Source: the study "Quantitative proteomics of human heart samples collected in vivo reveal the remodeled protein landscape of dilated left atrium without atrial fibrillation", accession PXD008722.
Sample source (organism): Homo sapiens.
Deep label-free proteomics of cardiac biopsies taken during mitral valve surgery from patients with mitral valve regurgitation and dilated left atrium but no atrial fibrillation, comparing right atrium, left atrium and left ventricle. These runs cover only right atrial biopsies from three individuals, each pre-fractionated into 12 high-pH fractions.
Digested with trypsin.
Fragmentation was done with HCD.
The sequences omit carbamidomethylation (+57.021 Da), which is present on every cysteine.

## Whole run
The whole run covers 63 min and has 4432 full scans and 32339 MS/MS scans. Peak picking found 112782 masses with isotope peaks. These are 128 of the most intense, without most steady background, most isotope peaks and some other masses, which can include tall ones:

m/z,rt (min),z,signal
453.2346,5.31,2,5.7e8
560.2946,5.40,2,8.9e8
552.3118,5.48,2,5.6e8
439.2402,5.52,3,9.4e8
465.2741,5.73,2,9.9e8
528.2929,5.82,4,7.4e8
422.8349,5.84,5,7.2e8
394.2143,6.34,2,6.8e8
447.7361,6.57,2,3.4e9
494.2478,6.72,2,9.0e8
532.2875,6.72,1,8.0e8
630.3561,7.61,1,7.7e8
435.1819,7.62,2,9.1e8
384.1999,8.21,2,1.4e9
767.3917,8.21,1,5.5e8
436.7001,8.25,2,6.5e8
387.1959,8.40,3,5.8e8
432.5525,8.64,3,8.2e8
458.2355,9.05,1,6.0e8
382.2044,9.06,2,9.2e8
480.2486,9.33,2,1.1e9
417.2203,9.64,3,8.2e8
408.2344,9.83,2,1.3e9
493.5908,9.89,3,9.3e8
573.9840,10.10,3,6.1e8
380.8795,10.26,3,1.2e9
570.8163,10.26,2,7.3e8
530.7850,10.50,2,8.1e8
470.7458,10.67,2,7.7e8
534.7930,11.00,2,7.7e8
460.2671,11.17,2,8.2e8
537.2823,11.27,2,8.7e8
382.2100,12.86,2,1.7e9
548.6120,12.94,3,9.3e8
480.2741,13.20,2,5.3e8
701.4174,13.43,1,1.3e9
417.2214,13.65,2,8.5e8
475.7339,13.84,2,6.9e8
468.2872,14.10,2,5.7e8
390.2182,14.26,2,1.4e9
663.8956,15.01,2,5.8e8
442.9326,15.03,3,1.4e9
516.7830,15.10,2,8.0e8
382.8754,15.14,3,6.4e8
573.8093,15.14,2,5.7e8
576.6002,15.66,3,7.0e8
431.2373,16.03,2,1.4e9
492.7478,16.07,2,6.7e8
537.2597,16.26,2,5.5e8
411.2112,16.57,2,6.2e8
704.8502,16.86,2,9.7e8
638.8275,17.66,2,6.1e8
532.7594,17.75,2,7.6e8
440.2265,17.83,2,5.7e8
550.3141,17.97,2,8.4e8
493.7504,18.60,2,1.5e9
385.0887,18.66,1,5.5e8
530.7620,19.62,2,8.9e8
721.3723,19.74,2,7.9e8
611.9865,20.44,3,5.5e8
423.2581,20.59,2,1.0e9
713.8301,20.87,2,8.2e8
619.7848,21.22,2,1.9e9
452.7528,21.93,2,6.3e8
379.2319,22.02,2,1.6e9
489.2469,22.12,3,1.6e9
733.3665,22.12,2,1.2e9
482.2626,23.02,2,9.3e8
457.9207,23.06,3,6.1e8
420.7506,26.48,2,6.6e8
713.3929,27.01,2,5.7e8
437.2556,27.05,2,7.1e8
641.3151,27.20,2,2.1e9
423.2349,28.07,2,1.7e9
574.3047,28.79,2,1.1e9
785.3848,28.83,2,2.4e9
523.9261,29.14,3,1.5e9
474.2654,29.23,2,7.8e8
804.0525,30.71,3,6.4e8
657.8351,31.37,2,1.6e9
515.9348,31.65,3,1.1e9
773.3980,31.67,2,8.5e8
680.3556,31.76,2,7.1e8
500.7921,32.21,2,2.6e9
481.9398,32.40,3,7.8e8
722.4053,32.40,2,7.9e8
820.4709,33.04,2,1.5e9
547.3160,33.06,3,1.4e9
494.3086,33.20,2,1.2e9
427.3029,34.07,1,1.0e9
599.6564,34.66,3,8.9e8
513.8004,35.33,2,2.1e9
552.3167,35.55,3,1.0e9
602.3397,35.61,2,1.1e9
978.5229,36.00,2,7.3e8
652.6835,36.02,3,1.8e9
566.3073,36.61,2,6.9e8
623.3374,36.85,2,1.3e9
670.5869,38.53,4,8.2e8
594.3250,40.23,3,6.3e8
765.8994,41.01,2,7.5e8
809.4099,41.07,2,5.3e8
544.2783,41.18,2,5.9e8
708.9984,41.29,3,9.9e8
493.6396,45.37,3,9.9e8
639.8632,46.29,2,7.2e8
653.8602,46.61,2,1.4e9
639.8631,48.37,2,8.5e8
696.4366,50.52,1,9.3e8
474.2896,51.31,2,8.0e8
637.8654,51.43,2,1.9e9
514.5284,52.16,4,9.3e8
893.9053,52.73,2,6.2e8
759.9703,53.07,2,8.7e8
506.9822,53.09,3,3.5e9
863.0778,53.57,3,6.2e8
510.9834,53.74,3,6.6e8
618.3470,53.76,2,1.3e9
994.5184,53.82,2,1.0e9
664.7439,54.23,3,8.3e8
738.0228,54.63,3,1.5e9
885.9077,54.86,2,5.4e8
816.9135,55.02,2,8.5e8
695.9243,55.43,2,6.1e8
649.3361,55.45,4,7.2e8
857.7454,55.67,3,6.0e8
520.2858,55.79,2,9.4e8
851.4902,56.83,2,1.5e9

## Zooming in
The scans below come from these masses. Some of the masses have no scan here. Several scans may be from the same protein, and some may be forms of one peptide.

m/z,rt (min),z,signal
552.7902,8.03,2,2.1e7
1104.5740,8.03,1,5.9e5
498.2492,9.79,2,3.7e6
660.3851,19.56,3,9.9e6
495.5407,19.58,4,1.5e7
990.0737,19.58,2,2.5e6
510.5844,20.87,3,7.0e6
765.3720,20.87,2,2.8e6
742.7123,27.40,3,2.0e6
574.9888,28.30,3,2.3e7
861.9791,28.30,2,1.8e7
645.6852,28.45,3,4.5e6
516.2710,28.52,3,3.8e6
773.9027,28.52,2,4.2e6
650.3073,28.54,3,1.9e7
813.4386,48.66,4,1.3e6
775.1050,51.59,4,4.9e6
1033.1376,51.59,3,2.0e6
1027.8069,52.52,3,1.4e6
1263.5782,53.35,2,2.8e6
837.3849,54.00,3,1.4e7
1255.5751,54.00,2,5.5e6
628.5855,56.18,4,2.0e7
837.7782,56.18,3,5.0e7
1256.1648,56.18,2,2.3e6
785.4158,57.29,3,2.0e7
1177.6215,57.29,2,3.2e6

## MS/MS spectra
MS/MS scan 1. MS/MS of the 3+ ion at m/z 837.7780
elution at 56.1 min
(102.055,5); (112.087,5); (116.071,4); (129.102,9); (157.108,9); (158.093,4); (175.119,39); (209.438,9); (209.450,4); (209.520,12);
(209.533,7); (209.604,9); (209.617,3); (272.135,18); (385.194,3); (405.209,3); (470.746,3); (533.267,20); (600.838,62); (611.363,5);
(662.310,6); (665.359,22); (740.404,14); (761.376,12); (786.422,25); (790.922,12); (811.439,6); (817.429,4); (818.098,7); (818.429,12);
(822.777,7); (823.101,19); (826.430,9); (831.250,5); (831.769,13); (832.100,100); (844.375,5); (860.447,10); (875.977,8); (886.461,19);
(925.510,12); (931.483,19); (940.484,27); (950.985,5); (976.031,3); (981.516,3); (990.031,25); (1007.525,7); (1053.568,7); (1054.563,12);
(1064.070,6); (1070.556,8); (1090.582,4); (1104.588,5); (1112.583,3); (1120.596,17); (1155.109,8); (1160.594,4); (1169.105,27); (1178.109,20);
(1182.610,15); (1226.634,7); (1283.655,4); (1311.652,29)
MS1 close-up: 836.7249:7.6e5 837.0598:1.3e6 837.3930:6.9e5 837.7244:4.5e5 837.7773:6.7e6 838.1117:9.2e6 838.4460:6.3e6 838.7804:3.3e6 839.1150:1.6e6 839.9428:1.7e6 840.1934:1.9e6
Possible sequences:
- RNNLLQ[+0.9840]AELEELRAVVEQTER - secure, 99%
Annotation: imm(E) at 102.06; imm(R-NH3) at 112.09; y1-H2O at 157.11; y1-NH3 at 158.09; y1 at 175.12; b3 at 385.19; y3 at 405.21; b8²⁺ at 470.75; y4 at 533.27; y10²⁺ at 600.84; b5 at 611.36; y5 at 662.31; y11²⁺ at 665.36; b6 at 740.40; y6 at 761.38; y13²⁺ at 786.42; b13²⁺ at 790.92; b7 at 811.44; b14-H2O²⁺ at 817.43; precursor-H2O³⁺ at 831.77; precursor-NH3³⁺ at 832.10; y7 at 860.45; b15²⁺ at 875.98; y15²⁺ at 886.46; b16²⁺ at 925.51; y8 at 931.48; b8 at 940.48; y16²⁺ at 950.99; b17-NH3²⁺ at 981.52; b17²⁺ at 990.03; y17²⁺ at 1007.53; b9 at 1053.57; y18²⁺ at 1064.07; y9-NH3 at 1070.56; b19²⁺ at 1104.59; y19-NH3²⁺ at 1112.58; b20-NH3²⁺ at 1160.59; b20²⁺ at 1169.11; y20²⁺ at 1178.11; b10 at 1182.61; a11 at 1283.66; b11 at 1311.65

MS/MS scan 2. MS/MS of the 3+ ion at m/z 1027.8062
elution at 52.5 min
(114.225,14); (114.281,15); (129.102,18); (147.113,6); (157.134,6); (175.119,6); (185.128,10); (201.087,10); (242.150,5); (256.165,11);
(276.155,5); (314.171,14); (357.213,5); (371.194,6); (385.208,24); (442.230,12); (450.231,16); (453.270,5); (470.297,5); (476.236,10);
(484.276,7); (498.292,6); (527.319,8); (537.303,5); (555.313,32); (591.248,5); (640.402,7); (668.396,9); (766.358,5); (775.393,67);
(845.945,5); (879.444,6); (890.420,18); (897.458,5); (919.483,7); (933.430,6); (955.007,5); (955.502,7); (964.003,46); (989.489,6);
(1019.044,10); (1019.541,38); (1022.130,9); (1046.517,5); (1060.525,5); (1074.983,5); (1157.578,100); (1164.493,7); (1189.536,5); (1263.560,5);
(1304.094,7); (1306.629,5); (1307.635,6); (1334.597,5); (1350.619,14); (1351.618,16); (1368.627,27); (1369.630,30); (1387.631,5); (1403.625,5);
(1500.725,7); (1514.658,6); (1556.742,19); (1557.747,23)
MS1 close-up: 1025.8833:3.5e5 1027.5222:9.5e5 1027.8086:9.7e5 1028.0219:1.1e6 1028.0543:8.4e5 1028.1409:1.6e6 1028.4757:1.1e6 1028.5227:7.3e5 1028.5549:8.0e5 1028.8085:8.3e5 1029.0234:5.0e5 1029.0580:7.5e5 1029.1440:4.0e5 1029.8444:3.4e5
Possible sequences:
- KMESDLTQLQSEVEEAVQECRN[+0.9840]AEEK - favoured, 65%
- KMESDLTQLQSEVEEAVQ[+0.9840]ECRNAEEK - outside chance, 25%
Same sequence; the site is what is uncertain.
Annotation, taking the likeliest candidate: y1-H2O at 129.10; y1 at 147.11; y2 at 276.16; y4 at 476.24; b5 at 591.25; b8 at 933.43; precursor-NH3³⁺ at 1022.13; b9 at 1046.52; y18²⁺ at 1074.98; y9 at 1164.49; y20²⁺ at 1189.54; y10 at 1263.56; y11 at 1334.60; b24²⁺ at 1403.63

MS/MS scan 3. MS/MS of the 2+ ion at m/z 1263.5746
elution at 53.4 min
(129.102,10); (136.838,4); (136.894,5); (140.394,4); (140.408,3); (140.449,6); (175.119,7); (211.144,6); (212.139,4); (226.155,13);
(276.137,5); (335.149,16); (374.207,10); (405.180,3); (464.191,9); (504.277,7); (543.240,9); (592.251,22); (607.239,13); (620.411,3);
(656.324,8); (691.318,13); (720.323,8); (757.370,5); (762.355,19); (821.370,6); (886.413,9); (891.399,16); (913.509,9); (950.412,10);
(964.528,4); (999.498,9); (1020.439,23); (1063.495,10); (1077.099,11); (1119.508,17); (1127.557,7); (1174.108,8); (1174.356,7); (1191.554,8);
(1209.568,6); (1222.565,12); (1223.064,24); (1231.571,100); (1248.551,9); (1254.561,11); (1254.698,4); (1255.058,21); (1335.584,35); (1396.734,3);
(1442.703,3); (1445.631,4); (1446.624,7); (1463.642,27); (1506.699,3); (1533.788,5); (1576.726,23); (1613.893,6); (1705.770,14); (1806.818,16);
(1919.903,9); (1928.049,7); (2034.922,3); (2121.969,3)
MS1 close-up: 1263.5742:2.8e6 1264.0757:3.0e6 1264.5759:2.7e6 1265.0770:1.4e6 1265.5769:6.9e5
Possible sequences:
- KM[+15.9949]ESDLTQ[+0.9840]LQSEVEEAVQECR - secure, 99%
Annotation: y1 at 175.12; b2-CH4SO at 212.14; b2 at 276.14; y2 at 335.15; b3 at 405.18; y3 at 464.19; b5-CH4SO at 543.24; y4 at 592.25; b5 at 607.24; b6-CH4SO at 656.32; y5 at 691.32; b6 at 720.32; b7-CH4SO at 757.37; y6 at 762.36; b7 at 821.37; b8-CH4SO at 886.41; y7 at 891.40; b8 at 950.41; b9-CH4SO at 999.50; y8 at 1020.44; b9 at 1063.50; y9 at 1119.51; b10-CH4SO at 1127.56; b10 at 1191.55; precursor-CH4SO²⁺ at 1231.57; y10 at 1248.55; precursor-H2O²⁺ at 1254.56; precursor-NH3²⁺ at 1255.06; y11 at 1335.58; b13-CH4SO at 1442.70; y12-H2O at 1445.63; y12-NH3 at 1446.62; y12 at 1463.64; b13 at 1506.70; y13 at 1576.73; y14 at 1705.77; y15 at 1806.82; y16 at 1919.90; y17 at 2034.92; y18 at 2121.97

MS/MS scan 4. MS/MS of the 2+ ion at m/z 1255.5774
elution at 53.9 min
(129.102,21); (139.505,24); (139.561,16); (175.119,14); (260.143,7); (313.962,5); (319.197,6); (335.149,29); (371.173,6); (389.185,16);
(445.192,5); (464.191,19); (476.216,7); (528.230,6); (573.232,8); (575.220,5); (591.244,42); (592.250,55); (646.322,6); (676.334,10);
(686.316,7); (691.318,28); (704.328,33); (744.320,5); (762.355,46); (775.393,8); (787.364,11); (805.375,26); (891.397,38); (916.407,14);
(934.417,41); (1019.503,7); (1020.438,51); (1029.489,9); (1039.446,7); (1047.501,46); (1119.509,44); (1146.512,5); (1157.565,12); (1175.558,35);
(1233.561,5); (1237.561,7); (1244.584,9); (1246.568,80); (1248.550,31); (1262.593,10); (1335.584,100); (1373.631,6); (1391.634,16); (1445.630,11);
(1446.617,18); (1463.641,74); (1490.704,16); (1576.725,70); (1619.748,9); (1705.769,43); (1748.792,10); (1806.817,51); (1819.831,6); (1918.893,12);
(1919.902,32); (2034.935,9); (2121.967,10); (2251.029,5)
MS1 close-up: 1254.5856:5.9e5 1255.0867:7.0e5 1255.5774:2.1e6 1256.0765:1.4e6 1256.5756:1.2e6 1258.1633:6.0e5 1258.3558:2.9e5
Compared with scan 3, the neutral mass is about 15.99 Da lighter. The peaks in common include scan 3's y11, y12, y13, y14, y15, y16, y17 and y18. Moved by the same mass: that scan's b2 to 260.14, b3 to 389.19, b5 to 591.24, b6 to 704.33, b7 to 805.38.
Possible sequences:
- KMESDLTQ[+0.9840]LQSEVEEAVQECR - secure, 99%
Annotation: y1 at 175.12; b2 at 260.14; y2 at 335.15; b3-H2O at 371.17; b3 at 389.19; internal ESDL at 445.19; y3 at 464.19; b4 at 476.22; b5-H2O at 573.23; y4-NH3 at 575.22; b5 at 591.24; y4 at 592.25; a6 at 676.33; b6-H2O at 686.32; y5 at 691.32; b6 at 704.33; y6 at 762.36; b7-H2O at 787.36; b7 at 805.38; y7 at 891.40; b8-H2O at 916.41; b8 at 934.42; a9 at 1019.50; y8 at 1020.44; b9-H2O at 1029.49; b9 at 1047.50; y9 at 1119.51; b10 at 1175.56; b11-H2O at 1244.58; precursor-H2O²⁺ at 1246.57; y10 at 1248.55; b11 at 1262.59; y11 at 1335.58; b12-H2O at 1373.63; b12 at 1391.63; y12-H2O at 1445.63; y12-NH3 at 1446.62; y12 at 1463.64; b13 at 1490.70; y13 at 1576.73; b14 at 1619.75; y14 at 1705.77; b15 at 1748.79; y15 at 1806.82; b16 at 1819.83; b17 at 1918.89; y16 at 1919.90; y17 at 2034.94; y18 at 2121.97

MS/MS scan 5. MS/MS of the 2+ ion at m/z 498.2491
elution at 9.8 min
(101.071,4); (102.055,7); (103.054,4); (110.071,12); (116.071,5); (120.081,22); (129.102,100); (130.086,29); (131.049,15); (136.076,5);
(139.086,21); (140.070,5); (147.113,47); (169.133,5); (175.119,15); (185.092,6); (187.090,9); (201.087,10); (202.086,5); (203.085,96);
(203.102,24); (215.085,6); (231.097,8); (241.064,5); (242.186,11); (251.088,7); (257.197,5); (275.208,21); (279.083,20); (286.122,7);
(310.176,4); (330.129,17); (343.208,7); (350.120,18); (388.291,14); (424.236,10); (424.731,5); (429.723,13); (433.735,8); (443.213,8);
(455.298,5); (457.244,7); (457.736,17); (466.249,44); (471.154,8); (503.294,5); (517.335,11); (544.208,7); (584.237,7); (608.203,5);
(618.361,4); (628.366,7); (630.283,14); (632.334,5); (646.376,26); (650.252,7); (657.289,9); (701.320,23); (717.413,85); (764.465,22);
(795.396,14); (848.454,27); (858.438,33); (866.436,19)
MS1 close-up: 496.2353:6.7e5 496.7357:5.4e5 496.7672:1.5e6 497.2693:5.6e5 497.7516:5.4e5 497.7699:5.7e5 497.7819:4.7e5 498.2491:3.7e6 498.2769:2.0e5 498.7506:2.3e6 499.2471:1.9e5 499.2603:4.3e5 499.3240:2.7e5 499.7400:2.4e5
Possible sequences:
- M[+15.9949]MAEELKK - secure, 99%
Annotation: imm(E) at 102.06; y1-H2O at 129.10; y1-NH3 at 130.09; y1 at 147.11; b2-CH4SO at 215.09; a2 at 251.09; y2-H2O at 257.20; y2 at 275.21; b2 at 279.08; b3-CH4SO at 286.12; internal AEE at 330.13; b3 at 350.12; y3 at 388.29; y7²⁺ at 424.73; internal AEEL at 443.21; precursor-CH4SO²⁺ at 466.25; y4 at 517.34; b5-CH4SO at 544.21; b5 at 608.20; y5-H2O at 628.37; y5 at 646.38; b6-CH4SO at 657.29; y6 at 717.41; y7 at 848.45

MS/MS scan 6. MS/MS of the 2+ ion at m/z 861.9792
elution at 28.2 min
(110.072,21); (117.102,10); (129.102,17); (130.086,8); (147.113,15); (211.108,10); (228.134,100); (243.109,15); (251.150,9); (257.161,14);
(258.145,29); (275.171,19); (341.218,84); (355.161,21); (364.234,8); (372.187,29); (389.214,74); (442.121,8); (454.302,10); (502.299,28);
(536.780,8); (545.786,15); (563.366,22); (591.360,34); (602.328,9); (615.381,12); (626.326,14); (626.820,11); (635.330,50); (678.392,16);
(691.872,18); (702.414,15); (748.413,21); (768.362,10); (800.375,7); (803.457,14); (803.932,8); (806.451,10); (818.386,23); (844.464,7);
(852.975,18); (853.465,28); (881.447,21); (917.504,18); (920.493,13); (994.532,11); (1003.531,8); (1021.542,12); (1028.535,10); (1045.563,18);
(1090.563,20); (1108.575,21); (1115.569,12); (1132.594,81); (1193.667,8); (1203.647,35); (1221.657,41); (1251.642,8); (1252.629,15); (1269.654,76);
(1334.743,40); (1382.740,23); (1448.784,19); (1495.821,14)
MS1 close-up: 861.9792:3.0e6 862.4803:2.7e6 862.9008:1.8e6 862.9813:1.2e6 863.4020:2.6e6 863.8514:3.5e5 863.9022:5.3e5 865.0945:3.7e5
Possible sequences:
- VQLLHSQNTSLINQK - secure, 99%
Annotation: imm(H) at 110.07; y1-H2O at 129.10; y1-NH3 at 130.09; y1 at 147.11; b2-NH3 at 211.11; b2 at 228.13; internal QN at 243.11; internal LH at 251.15; y2-H2O at 257.16; y2-NH3 at 258.15; y2 at 275.17; b3 at 341.22; internal LLH at 364.23; y3-NH3 at 372.19; y3 at 389.21; b4 at 454.30; y4 at 502.30; b10-H2O²⁺ at 545.79; a5 at 563.37; b5 at 591.36; b11-H2O²⁺ at 602.33; y5 at 615.38; y11-H2O²⁺ at 626.33; y11-NH3²⁺ at 626.82; y11²⁺ at 635.33; b6 at 678.39; y12²⁺ at 691.87; y6 at 702.41; y13²⁺ at 748.41; y7 at 803.46; y14-NH3²⁺ at 803.93; b7 at 806.45; precursor-H2O²⁺ at 852.98; precursor-NH3²⁺ at 853.47; y8 at 917.50; b8 at 920.49; b9-H2O at 1003.53; b9 at 1021.54; y9-NH3 at 1028.54; y9 at 1045.56; b10-H2O at 1090.56; b10 at 1108.58; y10-NH3 at 1115.57; y10 at 1132.59; a11 at 1193.67; b11-H2O at 1203.65; b11 at 1221.66; y11-H2O at 1251.64; y11-NH3 at 1252.63; y11 at 1269.65; b12 at 1334.74; y12 at 1382.74; b13 at 1448.78; y13 at 1495.82

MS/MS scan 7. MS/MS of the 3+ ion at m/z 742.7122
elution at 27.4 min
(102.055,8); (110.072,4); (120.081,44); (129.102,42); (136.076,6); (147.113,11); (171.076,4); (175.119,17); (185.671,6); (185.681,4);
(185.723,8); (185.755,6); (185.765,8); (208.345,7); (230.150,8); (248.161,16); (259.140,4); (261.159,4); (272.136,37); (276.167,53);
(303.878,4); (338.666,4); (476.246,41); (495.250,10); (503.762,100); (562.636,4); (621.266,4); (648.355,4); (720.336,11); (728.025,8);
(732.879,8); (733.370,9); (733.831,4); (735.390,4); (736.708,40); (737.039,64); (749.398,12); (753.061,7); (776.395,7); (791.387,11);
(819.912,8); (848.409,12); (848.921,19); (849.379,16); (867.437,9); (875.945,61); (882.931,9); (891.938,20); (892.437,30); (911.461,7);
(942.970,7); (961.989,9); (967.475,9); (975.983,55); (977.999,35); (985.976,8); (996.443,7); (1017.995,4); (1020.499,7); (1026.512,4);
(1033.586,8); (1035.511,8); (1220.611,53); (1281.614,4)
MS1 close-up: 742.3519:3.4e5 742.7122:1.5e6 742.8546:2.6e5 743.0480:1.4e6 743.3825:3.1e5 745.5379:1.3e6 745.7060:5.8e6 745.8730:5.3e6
Possible sequences:
- RN[+0.9840]HQRVVDSLQTSLDAETR - secure, 98%
Annotation: imm(E) at 102.06; imm(H) at 110.07; y1 at 175.12; y2-NH3 at 259.14; b2 at 272.14; y2 at 276.17; b5-NH3²⁺ at 338.67; y4 at 476.25; b8-NH3²⁺ at 495.25; b8²⁺ at 503.76; precursor-H2O³⁺ at 736.71; precursor-NH3³⁺ at 737.04; y7 at 791.39; b15-NH3²⁺ at 867.44; b15²⁺ at 875.95; y8 at 892.44; b16²⁺ at 911.46; b17-NH3²⁺ at 967.48; b17²⁺ at 975.98; y17²⁺ at 978.00; b18-NH3²⁺ at 1018.00; y9 at 1020.50; b18²⁺ at 1026.51; y18²⁺ at 1035.51; y11 at 1220.61

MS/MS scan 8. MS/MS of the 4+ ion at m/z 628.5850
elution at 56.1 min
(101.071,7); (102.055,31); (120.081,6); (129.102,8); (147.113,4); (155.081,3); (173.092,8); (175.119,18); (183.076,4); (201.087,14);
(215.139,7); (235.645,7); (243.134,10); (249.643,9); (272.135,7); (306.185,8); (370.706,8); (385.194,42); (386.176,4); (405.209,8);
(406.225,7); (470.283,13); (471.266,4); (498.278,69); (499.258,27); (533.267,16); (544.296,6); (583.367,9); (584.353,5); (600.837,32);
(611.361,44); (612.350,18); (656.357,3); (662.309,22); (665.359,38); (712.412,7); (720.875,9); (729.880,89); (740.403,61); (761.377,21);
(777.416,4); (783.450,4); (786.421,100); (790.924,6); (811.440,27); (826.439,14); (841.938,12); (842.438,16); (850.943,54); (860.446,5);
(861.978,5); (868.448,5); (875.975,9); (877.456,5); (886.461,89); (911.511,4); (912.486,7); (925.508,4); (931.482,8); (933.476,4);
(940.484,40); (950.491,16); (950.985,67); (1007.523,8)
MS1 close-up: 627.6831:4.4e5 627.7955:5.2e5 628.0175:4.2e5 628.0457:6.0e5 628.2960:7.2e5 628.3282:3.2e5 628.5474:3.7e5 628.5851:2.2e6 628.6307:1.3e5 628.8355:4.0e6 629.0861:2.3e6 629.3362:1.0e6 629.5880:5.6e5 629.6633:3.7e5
The same neutral mass as scan 1, in a different charge state and at about the same time. Recurring here: scan 1's y7, y8, y10²⁺, y11²⁺, y13²⁺, y15²⁺, y16²⁺ and y17²⁺.
Possible sequences:
- RNNLLQ[+0.9840]AELEELRAVVEQTER - secure, 98%
Annotation: imm(Q) at 101.07; imm(E) at 102.06; internal Q[+0.9840]A-CO at 173.09; y1 at 175.12; internal Q[+0.9840]A at 201.09; internal LQ[+0.9840]-CO at 215.14; internal LQ[+0.9840] at 243.13; b4²⁺ at 249.64; b5²⁺ at 306.19; b6²⁺ at 370.71; b3 at 385.19; y3 at 405.21; b7²⁺ at 406.23; a4 at 470.28; b4 at 498.28; y4 at 533.27; y9²⁺ at 544.30; a5 at 583.37; y10²⁺ at 600.84; b5 at 611.36; y11-H2O²⁺ at 656.36; y5 at 662.31; y11²⁺ at 665.36; a6 at 712.41; y12-H2O²⁺ at 720.88; y12²⁺ at 729.88; b6 at 740.40; y6 at 761.38; y13-H2O²⁺ at 777.42; a7 at 783.45; y13²⁺ at 786.42; b13²⁺ at 790.92; b7 at 811.44; b14²⁺ at 826.44; y14-H2O²⁺ at 841.94; y7-H2O at 842.44; y14²⁺ at 850.94; y7 at 860.45; b15²⁺ at 875.98; y15-H2O²⁺ at 877.46; y15²⁺ at 886.46; a8 at 912.49; b16²⁺ at 925.51; y8 at 931.48; b8 at 940.48; y16²⁺ at 950.99; y17²⁺ at 1007.52

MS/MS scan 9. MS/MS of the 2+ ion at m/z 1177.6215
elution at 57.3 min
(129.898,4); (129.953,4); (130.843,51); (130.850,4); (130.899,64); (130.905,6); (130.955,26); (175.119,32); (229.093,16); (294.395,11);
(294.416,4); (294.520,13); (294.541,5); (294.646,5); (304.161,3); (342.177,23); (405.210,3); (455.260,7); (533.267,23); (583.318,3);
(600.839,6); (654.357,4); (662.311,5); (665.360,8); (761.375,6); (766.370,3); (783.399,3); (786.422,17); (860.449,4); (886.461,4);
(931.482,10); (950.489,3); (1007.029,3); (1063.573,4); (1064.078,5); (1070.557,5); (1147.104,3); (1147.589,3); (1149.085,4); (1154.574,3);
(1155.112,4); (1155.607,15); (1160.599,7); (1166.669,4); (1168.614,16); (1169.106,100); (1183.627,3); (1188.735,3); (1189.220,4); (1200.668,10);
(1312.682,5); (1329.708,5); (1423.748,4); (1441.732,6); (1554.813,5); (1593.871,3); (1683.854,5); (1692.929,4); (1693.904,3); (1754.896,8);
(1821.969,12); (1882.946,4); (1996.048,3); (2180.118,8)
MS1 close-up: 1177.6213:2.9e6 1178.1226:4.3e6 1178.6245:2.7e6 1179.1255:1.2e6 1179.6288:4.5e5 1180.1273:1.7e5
Compared with scan 8, this peptide measures about 157.08 Da lighter. Shared peaks include that scan's y5, y6, y7, y8, y10²⁺, y11²⁺, y13²⁺ and y15²⁺. Moved by the same mass: scan 8's b6 to 583.32 (b5 here), b7 to 654.36 (b6 here), b8 to 783.40 (b7 here).
Possible sequences:
- NNLLQAELEELRAVVEQTER - secure, 99%
Annotation: y1 at 175.12; b2 at 229.09; y2 at 304.16; b3 at 342.18; y3 at 405.21; b4 at 455.26; y4 at 533.27; b5 at 583.32; y10²⁺ at 600.84; b6 at 654.36; y5 at 662.31; y11²⁺ at 665.36; y6 at 761.38; b7-NH3 at 766.37; b7 at 783.40; y13²⁺ at 786.42; y7 at 860.45; y15²⁺ at 886.46; y8 at 931.48; y16²⁺ at 950.49; y17²⁺ at 1007.03; y18²⁺ at 1063.57; y18²⁺ M+1 at 1064.08; y9-NH3 at 1070.56; b10 at 1154.57; precursor-H2O²⁺ at 1168.61; precursor-NH3²⁺ at 1169.11; y10 at 1200.67; y11-NH3 at 1312.68; y11 at 1329.71; b12 at 1423.75; y12-NH3 at 1441.73; y13-NH3 at 1554.81; b14 at 1593.87; y14-NH3 at 1683.85; b15 at 1692.93; y15-NH3 at 1754.90; b16 at 1821.97; y16-NH3 at 1882.95; y17-NH3 at 1996.05; b19 at 2180.12

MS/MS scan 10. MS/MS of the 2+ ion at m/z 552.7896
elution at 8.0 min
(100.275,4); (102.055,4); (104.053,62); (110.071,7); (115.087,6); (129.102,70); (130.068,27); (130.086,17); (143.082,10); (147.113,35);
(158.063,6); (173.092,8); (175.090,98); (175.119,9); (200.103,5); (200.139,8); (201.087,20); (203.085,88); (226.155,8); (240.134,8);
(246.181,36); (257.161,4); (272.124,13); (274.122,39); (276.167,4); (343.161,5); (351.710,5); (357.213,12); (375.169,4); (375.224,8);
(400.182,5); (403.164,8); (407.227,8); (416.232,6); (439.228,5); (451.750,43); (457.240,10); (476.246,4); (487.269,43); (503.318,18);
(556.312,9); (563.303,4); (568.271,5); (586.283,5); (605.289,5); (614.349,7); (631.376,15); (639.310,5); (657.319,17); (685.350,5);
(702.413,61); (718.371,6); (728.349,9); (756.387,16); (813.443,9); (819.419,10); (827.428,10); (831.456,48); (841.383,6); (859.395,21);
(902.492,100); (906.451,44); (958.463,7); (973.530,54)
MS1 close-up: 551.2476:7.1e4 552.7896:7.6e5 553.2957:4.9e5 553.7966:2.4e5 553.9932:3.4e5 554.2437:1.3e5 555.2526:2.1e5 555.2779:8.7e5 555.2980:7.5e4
Possible sequences:
- MAAEAQKQ[+0.9840]VK - secure, 99%
Annotation: imm(E) at 102.06; imm(M) at 104.05; internal AA-CO at 115.09; y1-H2O at 129.10; y1-NH3 at 130.09; internal AA at 143.08; y1 at 147.11; internal AE-CO at 173.09; a2 at 175.09; internal AQ at 200.10; internal AE at 201.09; b2 at 203.09; y2 at 246.18; internal QK at 257.16; internal AAE at 272.12; b3 at 274.12; internal AAEA at 343.16; y6²⁺ at 351.71; y3-H2O at 357.21; a4 at 375.17; y3 at 375.22; internal AEAQ at 400.18; b4 at 403.16; y7-H2O²⁺ at 407.23; y7²⁺ at 416.23; y8²⁺ at 451.75; internal EAQK at 457.24; y9²⁺ at 487.27; y4 at 503.32; y5-NH3 at 614.35; y5 at 631.38; y6 at 702.41; y7-H2O at 813.44; y7 at 831.46; b8-H2O at 841.38; b8 at 859.40; y8 at 902.49; b9 at 958.46; y9 at 973.53

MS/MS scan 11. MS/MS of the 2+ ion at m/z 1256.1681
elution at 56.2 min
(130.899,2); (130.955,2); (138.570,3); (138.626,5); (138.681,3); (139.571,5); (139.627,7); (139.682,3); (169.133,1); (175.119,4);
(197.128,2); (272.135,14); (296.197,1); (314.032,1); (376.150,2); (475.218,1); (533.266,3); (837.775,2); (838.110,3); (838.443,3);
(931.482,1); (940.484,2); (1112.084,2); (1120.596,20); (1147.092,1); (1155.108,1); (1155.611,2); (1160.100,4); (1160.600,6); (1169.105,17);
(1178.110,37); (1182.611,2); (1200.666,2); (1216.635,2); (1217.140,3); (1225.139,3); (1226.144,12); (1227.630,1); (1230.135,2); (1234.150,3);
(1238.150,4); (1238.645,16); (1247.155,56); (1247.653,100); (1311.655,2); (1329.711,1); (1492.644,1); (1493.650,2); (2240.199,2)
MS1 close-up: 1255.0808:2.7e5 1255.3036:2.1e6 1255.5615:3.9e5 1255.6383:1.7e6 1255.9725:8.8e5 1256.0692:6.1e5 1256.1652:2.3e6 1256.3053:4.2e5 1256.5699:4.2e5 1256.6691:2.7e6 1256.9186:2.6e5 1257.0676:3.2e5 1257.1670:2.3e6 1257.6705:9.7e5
The same neutral mass as scan 1, in a different charge state and at about the same time. A modification may sit on another residue here, which would move the fragments between the two sites. Shared peaks include that scan's b8, b10, b11, b20²⁺, y1, y4, y8 and y20²⁺.
Possible sequences:
- RN[+0.9840]NLLQAELEELRAVVEQTER - favoured, 75%
Annotation: y1 at 175.12; b2 at 272.14; y4 at 533.27; y8 at 931.48; b8 at 940.48; y19-NH3²⁺ at 1112.08; y19²⁺ at 1120.60; b20-H2O²⁺ at 1160.10; b20-NH3²⁺ at 1160.60; b20²⁺ at 1169.11; y20²⁺ at 1178.11; b10 at 1182.61; y10 at 1200.67; precursor-H2O²⁺ at 1247.16; precursor-NH3²⁺ at 1247.65; b11 at 1311.66; y11 at 1329.71; y19 at 2240.20

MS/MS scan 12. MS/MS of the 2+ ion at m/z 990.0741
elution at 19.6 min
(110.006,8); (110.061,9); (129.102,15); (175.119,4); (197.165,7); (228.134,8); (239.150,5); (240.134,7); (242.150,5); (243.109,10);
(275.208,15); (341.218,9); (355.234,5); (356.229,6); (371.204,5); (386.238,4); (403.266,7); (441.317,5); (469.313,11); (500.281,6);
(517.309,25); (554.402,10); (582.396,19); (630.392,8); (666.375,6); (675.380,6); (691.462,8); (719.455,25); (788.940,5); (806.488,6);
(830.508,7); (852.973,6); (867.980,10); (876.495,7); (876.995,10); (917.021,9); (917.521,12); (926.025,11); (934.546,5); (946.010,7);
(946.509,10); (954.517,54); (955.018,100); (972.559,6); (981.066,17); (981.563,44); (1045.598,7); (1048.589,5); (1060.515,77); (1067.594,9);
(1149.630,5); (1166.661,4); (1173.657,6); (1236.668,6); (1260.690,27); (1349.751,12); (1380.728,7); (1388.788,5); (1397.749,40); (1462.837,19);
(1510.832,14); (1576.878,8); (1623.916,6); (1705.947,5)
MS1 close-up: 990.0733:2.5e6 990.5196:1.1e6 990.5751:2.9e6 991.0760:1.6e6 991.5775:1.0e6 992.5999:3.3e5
Compared with scan 6, this peptide measures about 256.19 Da heavier. The peaks in common include scan 6's b2 and b3. Moved by the same mass: that scan's y10 to 1388.79 (y12 here).
Possible sequences:
- VQLLHSQNTSLINQKKK - probable, 90%
Annotation: y1-H2O at 129.10; b2 at 228.13; y2 at 275.21; b3 at 341.22; b15²⁺ at 852.97; b16²⁺ at 917.02; b16²⁺ M+1 at 917.52; precursor-H2O²⁺ at 981.07; precursor-NH3²⁺ at 981.56; y12 at 1388.79

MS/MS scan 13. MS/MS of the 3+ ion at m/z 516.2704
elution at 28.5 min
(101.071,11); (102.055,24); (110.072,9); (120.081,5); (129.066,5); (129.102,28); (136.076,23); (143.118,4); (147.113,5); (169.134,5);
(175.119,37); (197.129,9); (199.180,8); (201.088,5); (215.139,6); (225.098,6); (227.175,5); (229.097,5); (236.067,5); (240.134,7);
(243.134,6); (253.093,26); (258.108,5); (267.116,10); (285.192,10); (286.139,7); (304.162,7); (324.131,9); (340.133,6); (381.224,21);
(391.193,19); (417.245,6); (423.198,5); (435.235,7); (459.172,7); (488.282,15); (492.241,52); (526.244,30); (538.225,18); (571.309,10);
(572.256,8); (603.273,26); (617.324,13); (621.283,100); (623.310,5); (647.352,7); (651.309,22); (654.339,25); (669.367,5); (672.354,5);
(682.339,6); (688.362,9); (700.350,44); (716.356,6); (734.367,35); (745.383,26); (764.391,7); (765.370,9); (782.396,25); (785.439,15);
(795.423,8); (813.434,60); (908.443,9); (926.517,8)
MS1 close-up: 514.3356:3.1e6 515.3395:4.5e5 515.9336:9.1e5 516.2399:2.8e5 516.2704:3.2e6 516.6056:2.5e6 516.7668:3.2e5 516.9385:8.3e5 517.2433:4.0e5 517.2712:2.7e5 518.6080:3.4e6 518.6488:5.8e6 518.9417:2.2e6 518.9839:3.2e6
Possible sequences:
- KLAEQ[+0.9840]ELIETSER - probable, 95%
Annotation: imm(E) at 102.06; y1 at 175.12; internal LI-CO at 199.18; internal AE at 201.09; internal EL-CO at 215.14; internal LI at 227.18; internal EL at 243.13; y2 at 304.16; y3 at 391.19; internal AEQ[+0.9840]E at 459.17; y4 at 492.24; b5 at 571.31; y5-H2O at 603.27; y5 at 621.28; a6 at 672.35; b6-H2O at 682.34; b6 at 700.35; y6-H2O at 716.36; y6 at 734.37; a7 at 785.44; b7-H2O at 795.42; b7 at 813.43; b8 at 926.52

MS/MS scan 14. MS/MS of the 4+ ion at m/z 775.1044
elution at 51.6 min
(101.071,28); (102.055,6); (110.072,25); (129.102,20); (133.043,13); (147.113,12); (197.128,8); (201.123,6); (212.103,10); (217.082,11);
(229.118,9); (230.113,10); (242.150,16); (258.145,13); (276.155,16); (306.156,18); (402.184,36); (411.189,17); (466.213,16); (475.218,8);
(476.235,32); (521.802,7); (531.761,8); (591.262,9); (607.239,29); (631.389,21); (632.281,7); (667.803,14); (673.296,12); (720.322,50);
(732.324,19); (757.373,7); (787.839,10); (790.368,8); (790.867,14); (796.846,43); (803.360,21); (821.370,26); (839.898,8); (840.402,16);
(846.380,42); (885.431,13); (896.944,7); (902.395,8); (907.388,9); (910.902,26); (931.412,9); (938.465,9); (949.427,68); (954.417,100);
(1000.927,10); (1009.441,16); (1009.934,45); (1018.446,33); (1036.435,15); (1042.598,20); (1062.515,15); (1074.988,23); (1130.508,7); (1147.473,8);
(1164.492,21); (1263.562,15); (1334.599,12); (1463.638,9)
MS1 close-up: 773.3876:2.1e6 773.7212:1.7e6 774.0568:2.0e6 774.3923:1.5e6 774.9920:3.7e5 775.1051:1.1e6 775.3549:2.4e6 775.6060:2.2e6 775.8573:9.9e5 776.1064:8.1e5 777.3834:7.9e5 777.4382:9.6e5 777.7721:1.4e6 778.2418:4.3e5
Against scan 3, this peptide measures about 571.25 Da heavier. The peaks in common include scan 3's b5, b6 and b7.
Possible sequences:
- KM[+15.9949]ESDLTQLQSEVEEAVQECRN[+0.9840]AEEK - secure, 98%
Annotation: imm(Q) at 101.07; imm(E) at 102.06; y1-H2O at 129.10; imm(C(cam)) at 133.04; y1 at 147.11; internal DL-CO at 201.12; internal TQ-H2O at 212.10; internal ES at 217.08; internal DL at 229.12; internal TQ at 230.11; internal QL at 242.15; y2-H2O at 258.15; y2 at 276.16; b7-H2O²⁺ at 402.18; b7²⁺ at 411.19; b8-H2O²⁺ at 466.21; b8²⁺ at 475.22; y4 at 476.24; b9²⁺ at 531.76; y5 at 591.26; b5 at 607.24; y10²⁺ at 632.28; y11²⁺ at 667.80; b6 at 720.32; y12²⁺ at 732.32; b7-CH4SO at 757.37; y13-H2O²⁺ at 787.84; y13²⁺ at 796.85; b7-H2O at 803.36; b7 at 821.37; y14²⁺ at 846.38; b8-CH4SO at 885.43; y15-NH3²⁺ at 902.40; y7 at 907.39; y15²⁺ at 910.90; b8-H2O at 931.41; b8 at 949.43; y16²⁺ at 954.42; y17-H2O²⁺ at 1009.44; y17-NH3²⁺ at 1009.93; y17²⁺ at 1018.45; y8 at 1036.44; b9 at 1062.52; y18²⁺ at 1074.99; y19-NH3²⁺ at 1130.51; y9-NH3 at 1147.47; y9 at 1164.49; y10 at 1263.56; y11 at 1334.60; y12 at 1463.64

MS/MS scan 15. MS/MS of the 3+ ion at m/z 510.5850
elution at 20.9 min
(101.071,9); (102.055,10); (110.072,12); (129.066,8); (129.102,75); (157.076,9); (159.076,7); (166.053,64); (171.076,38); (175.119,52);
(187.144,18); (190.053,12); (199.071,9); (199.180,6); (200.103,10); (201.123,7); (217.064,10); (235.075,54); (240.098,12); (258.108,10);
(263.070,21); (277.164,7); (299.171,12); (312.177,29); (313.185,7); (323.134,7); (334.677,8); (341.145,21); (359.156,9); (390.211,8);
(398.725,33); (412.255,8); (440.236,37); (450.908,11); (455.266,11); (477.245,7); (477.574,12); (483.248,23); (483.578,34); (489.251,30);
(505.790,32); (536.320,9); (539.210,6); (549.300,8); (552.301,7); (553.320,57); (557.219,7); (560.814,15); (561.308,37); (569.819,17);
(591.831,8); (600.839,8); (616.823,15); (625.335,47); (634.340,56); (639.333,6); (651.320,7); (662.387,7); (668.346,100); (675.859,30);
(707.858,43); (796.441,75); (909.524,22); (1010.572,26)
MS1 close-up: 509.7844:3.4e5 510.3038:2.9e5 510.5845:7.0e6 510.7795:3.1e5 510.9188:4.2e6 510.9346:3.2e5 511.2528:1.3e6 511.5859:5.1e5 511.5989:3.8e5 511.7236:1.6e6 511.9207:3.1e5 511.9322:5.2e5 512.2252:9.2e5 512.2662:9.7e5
Possible sequences:
- N[+0.9840]M[+15.9949]EQTIKDLQHR - secure, 99%
Annotation: imm(Q) at 101.07; imm(E) at 102.06; imm(H) at 110.07; y1 at 175.12; b2-CH4SO at 199.07; a2 at 235.08; internal EQ-H2O at 240.10; internal EQ at 258.11; b2 at 263.07; y4²⁺ at 277.16; y2 at 312.18; y5²⁺ at 334.68; internal EQT-H2O at 341.15; internal EQT at 359.16; y6-NH3²⁺ at 390.21; y6²⁺ at 398.73; y3 at 440.24; y7²⁺ at 455.27; precursor-CH4SO³⁺ at 489.25; y8²⁺ at 505.79; y4 at 553.32; b5-CH4SO at 557.22; y9-H2O²⁺ at 560.81; y9-NH3²⁺ at 561.31; y9²⁺ at 569.82; y10-H2O²⁺ at 625.34; y10²⁺ at 634.34; y5-NH3 at 651.32; y5 at 668.35; y11-CH4SO²⁺ at 675.86; y11²⁺ at 707.86; y6 at 796.44; y7 at 909.52; y8 at 1010.57

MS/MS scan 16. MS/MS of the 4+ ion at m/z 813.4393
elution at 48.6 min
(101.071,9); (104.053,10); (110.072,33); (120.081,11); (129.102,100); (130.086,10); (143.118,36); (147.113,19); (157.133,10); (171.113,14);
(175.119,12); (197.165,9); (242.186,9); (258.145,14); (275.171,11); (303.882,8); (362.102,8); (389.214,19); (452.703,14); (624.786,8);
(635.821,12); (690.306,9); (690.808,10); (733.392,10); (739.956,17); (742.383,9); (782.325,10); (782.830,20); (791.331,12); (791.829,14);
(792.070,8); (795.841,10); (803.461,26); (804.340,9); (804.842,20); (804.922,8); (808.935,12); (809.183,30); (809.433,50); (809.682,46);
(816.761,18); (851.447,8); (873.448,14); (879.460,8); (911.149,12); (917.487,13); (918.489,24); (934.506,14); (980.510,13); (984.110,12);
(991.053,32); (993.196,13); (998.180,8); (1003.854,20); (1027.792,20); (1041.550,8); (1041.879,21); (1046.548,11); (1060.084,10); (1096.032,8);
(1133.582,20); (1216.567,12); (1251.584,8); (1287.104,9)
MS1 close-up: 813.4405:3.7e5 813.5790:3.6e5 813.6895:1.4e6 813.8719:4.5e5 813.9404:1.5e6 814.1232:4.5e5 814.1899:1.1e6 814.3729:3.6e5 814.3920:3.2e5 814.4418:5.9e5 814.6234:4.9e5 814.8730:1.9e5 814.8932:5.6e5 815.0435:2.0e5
Against scan 6, the neutral mass is about 1527.78 Da heavier. Recurring here: that scan's y1, y2, y3 and y7.
Possible sequences:
- KLAEQELIETSERVQLLHSQN[+0.9840]TSLINQK - probable, 90%
Annotation: imm(Q) at 101.07; imm(H) at 110.07; y1-H2O at 129.10; y1-NH3 at 130.09; y1 at 147.11; b2 at 242.19; y2-NH3 at 258.15; y2 at 275.17; y3 at 389.21; y11²⁺ at 635.82; y7 at 803.46; precursor-H2O⁴⁺ at 808.94; precursor-NH3⁴⁺ at 809.18; precursor-NH3⁴⁺ M+1 at 809.43; precursor-NH3⁴⁺ M+2 at 809.68; b21³⁺ at 816.76; b23³⁺ at 879.46; y8 at 918.49; b16²⁺ at 934.51; b17²⁺ at 991.05; y26³⁺ at 1003.85; y27³⁺ at 1041.55; y27³⁺ M+1 at 1041.88; y9 at 1046.55; y10 at 1133.58

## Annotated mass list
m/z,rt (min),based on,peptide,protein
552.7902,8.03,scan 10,MAAEAQKQ[+0.9840]VK,MYH6 (or a close relative)
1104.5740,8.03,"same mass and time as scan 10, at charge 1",MAAEAQKQ[+0.9840]VK,MYH6 (or a close relative)
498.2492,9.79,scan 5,M[+15.9949]MAEELKK,MYH6 (or a close relative)
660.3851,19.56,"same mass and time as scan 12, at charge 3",VQLLHSQNTSLINQKKK,MYH6 (or a close relative)
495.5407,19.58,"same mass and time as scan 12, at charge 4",VQLLHSQNTSLINQKKK,MYH6 (or a close relative)
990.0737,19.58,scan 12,VQLLHSQNTSLINQKKK,MYH6 (or a close relative)
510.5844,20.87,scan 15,N[+0.9840]M[+15.9949]EQTIKDLQHR,MYH6 (or a close relative)
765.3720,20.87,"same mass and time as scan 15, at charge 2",N[+0.9840]M[+15.9949]EQTIKDLQHR,MYH6 (or a close relative)
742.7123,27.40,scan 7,RN[+0.9840]HQRVVDSLQTSLDAETR,MYH6
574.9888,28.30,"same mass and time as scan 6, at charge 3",VQLLHSQNTSLINQK,MYH6 (or a close relative)
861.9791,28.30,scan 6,VQLLHSQNTSLINQK,MYH6 (or a close relative)
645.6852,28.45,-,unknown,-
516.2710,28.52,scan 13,KLAEQ[+0.9840]ELIETSER,MYH6 (or a close relative)
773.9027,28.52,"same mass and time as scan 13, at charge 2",KLAEQ[+0.9840]ELIETSER,MYH6 (or a close relative)
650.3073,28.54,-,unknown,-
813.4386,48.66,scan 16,KLAEQELIETSERVQLLHSQN[+0.9840]TSLINQK,MYH6 (or a close relative)
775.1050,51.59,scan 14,KM[+15.9949]ESDLTQLQSEVEEAVQECRN[+0.9840]AEEK,MYH6
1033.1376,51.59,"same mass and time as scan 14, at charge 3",KM[+15.9949]ESDLTQLQSEVEEAVQECRN[+0.9840]AEEK,MYH6
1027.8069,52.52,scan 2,KMESDLTQLQSEVEEAVQECRN[+0.9840]AEEK (site uncertain),MYH6
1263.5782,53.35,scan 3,KM[+15.9949]ESDLTQ[+0.9840]LQSEVEEAVQECR,MYH6
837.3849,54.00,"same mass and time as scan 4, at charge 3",KMESDLTQ[+0.9840]LQSEVEEAVQECR,MYH6
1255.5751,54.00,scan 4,KMESDLTQ[+0.9840]LQSEVEEAVQECR,MYH6
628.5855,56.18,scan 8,RNNLLQ[+0.9840]AELEELRAVVEQTER,MYH6 (or a close relative)
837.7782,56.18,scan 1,RNNLLQ[+0.9840]AELEELRAVVEQTER,MYH6 (or a close relative)
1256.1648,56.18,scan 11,RN[+0.9840]NLLQAELEELRAVVEQTER (uncertain),"MYH6 (or a close relative), if the peptide is right"
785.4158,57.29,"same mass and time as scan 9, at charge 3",NNLLQAELEELRAVVEQTER,MYH6 (or a close relative)
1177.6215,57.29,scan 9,NNLLQAELEELRAVVEQTER,MYH6 (or a close relative)

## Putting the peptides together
- Scans 1, 2, 3, 4, 5, 6, 7, 8, 9, 10, 12, 13, 14, 15 and 16: 12 peptides of Myosin-6 (MYH6, P13533). These scans cover residues 1590-1608, 1637-1646, 1679-1699, 1702-1756, 1766-1773 and 1787-1798 of its 1939 residues. 9 of the peptides could also come from a close relative. Scan 11 may belong here too.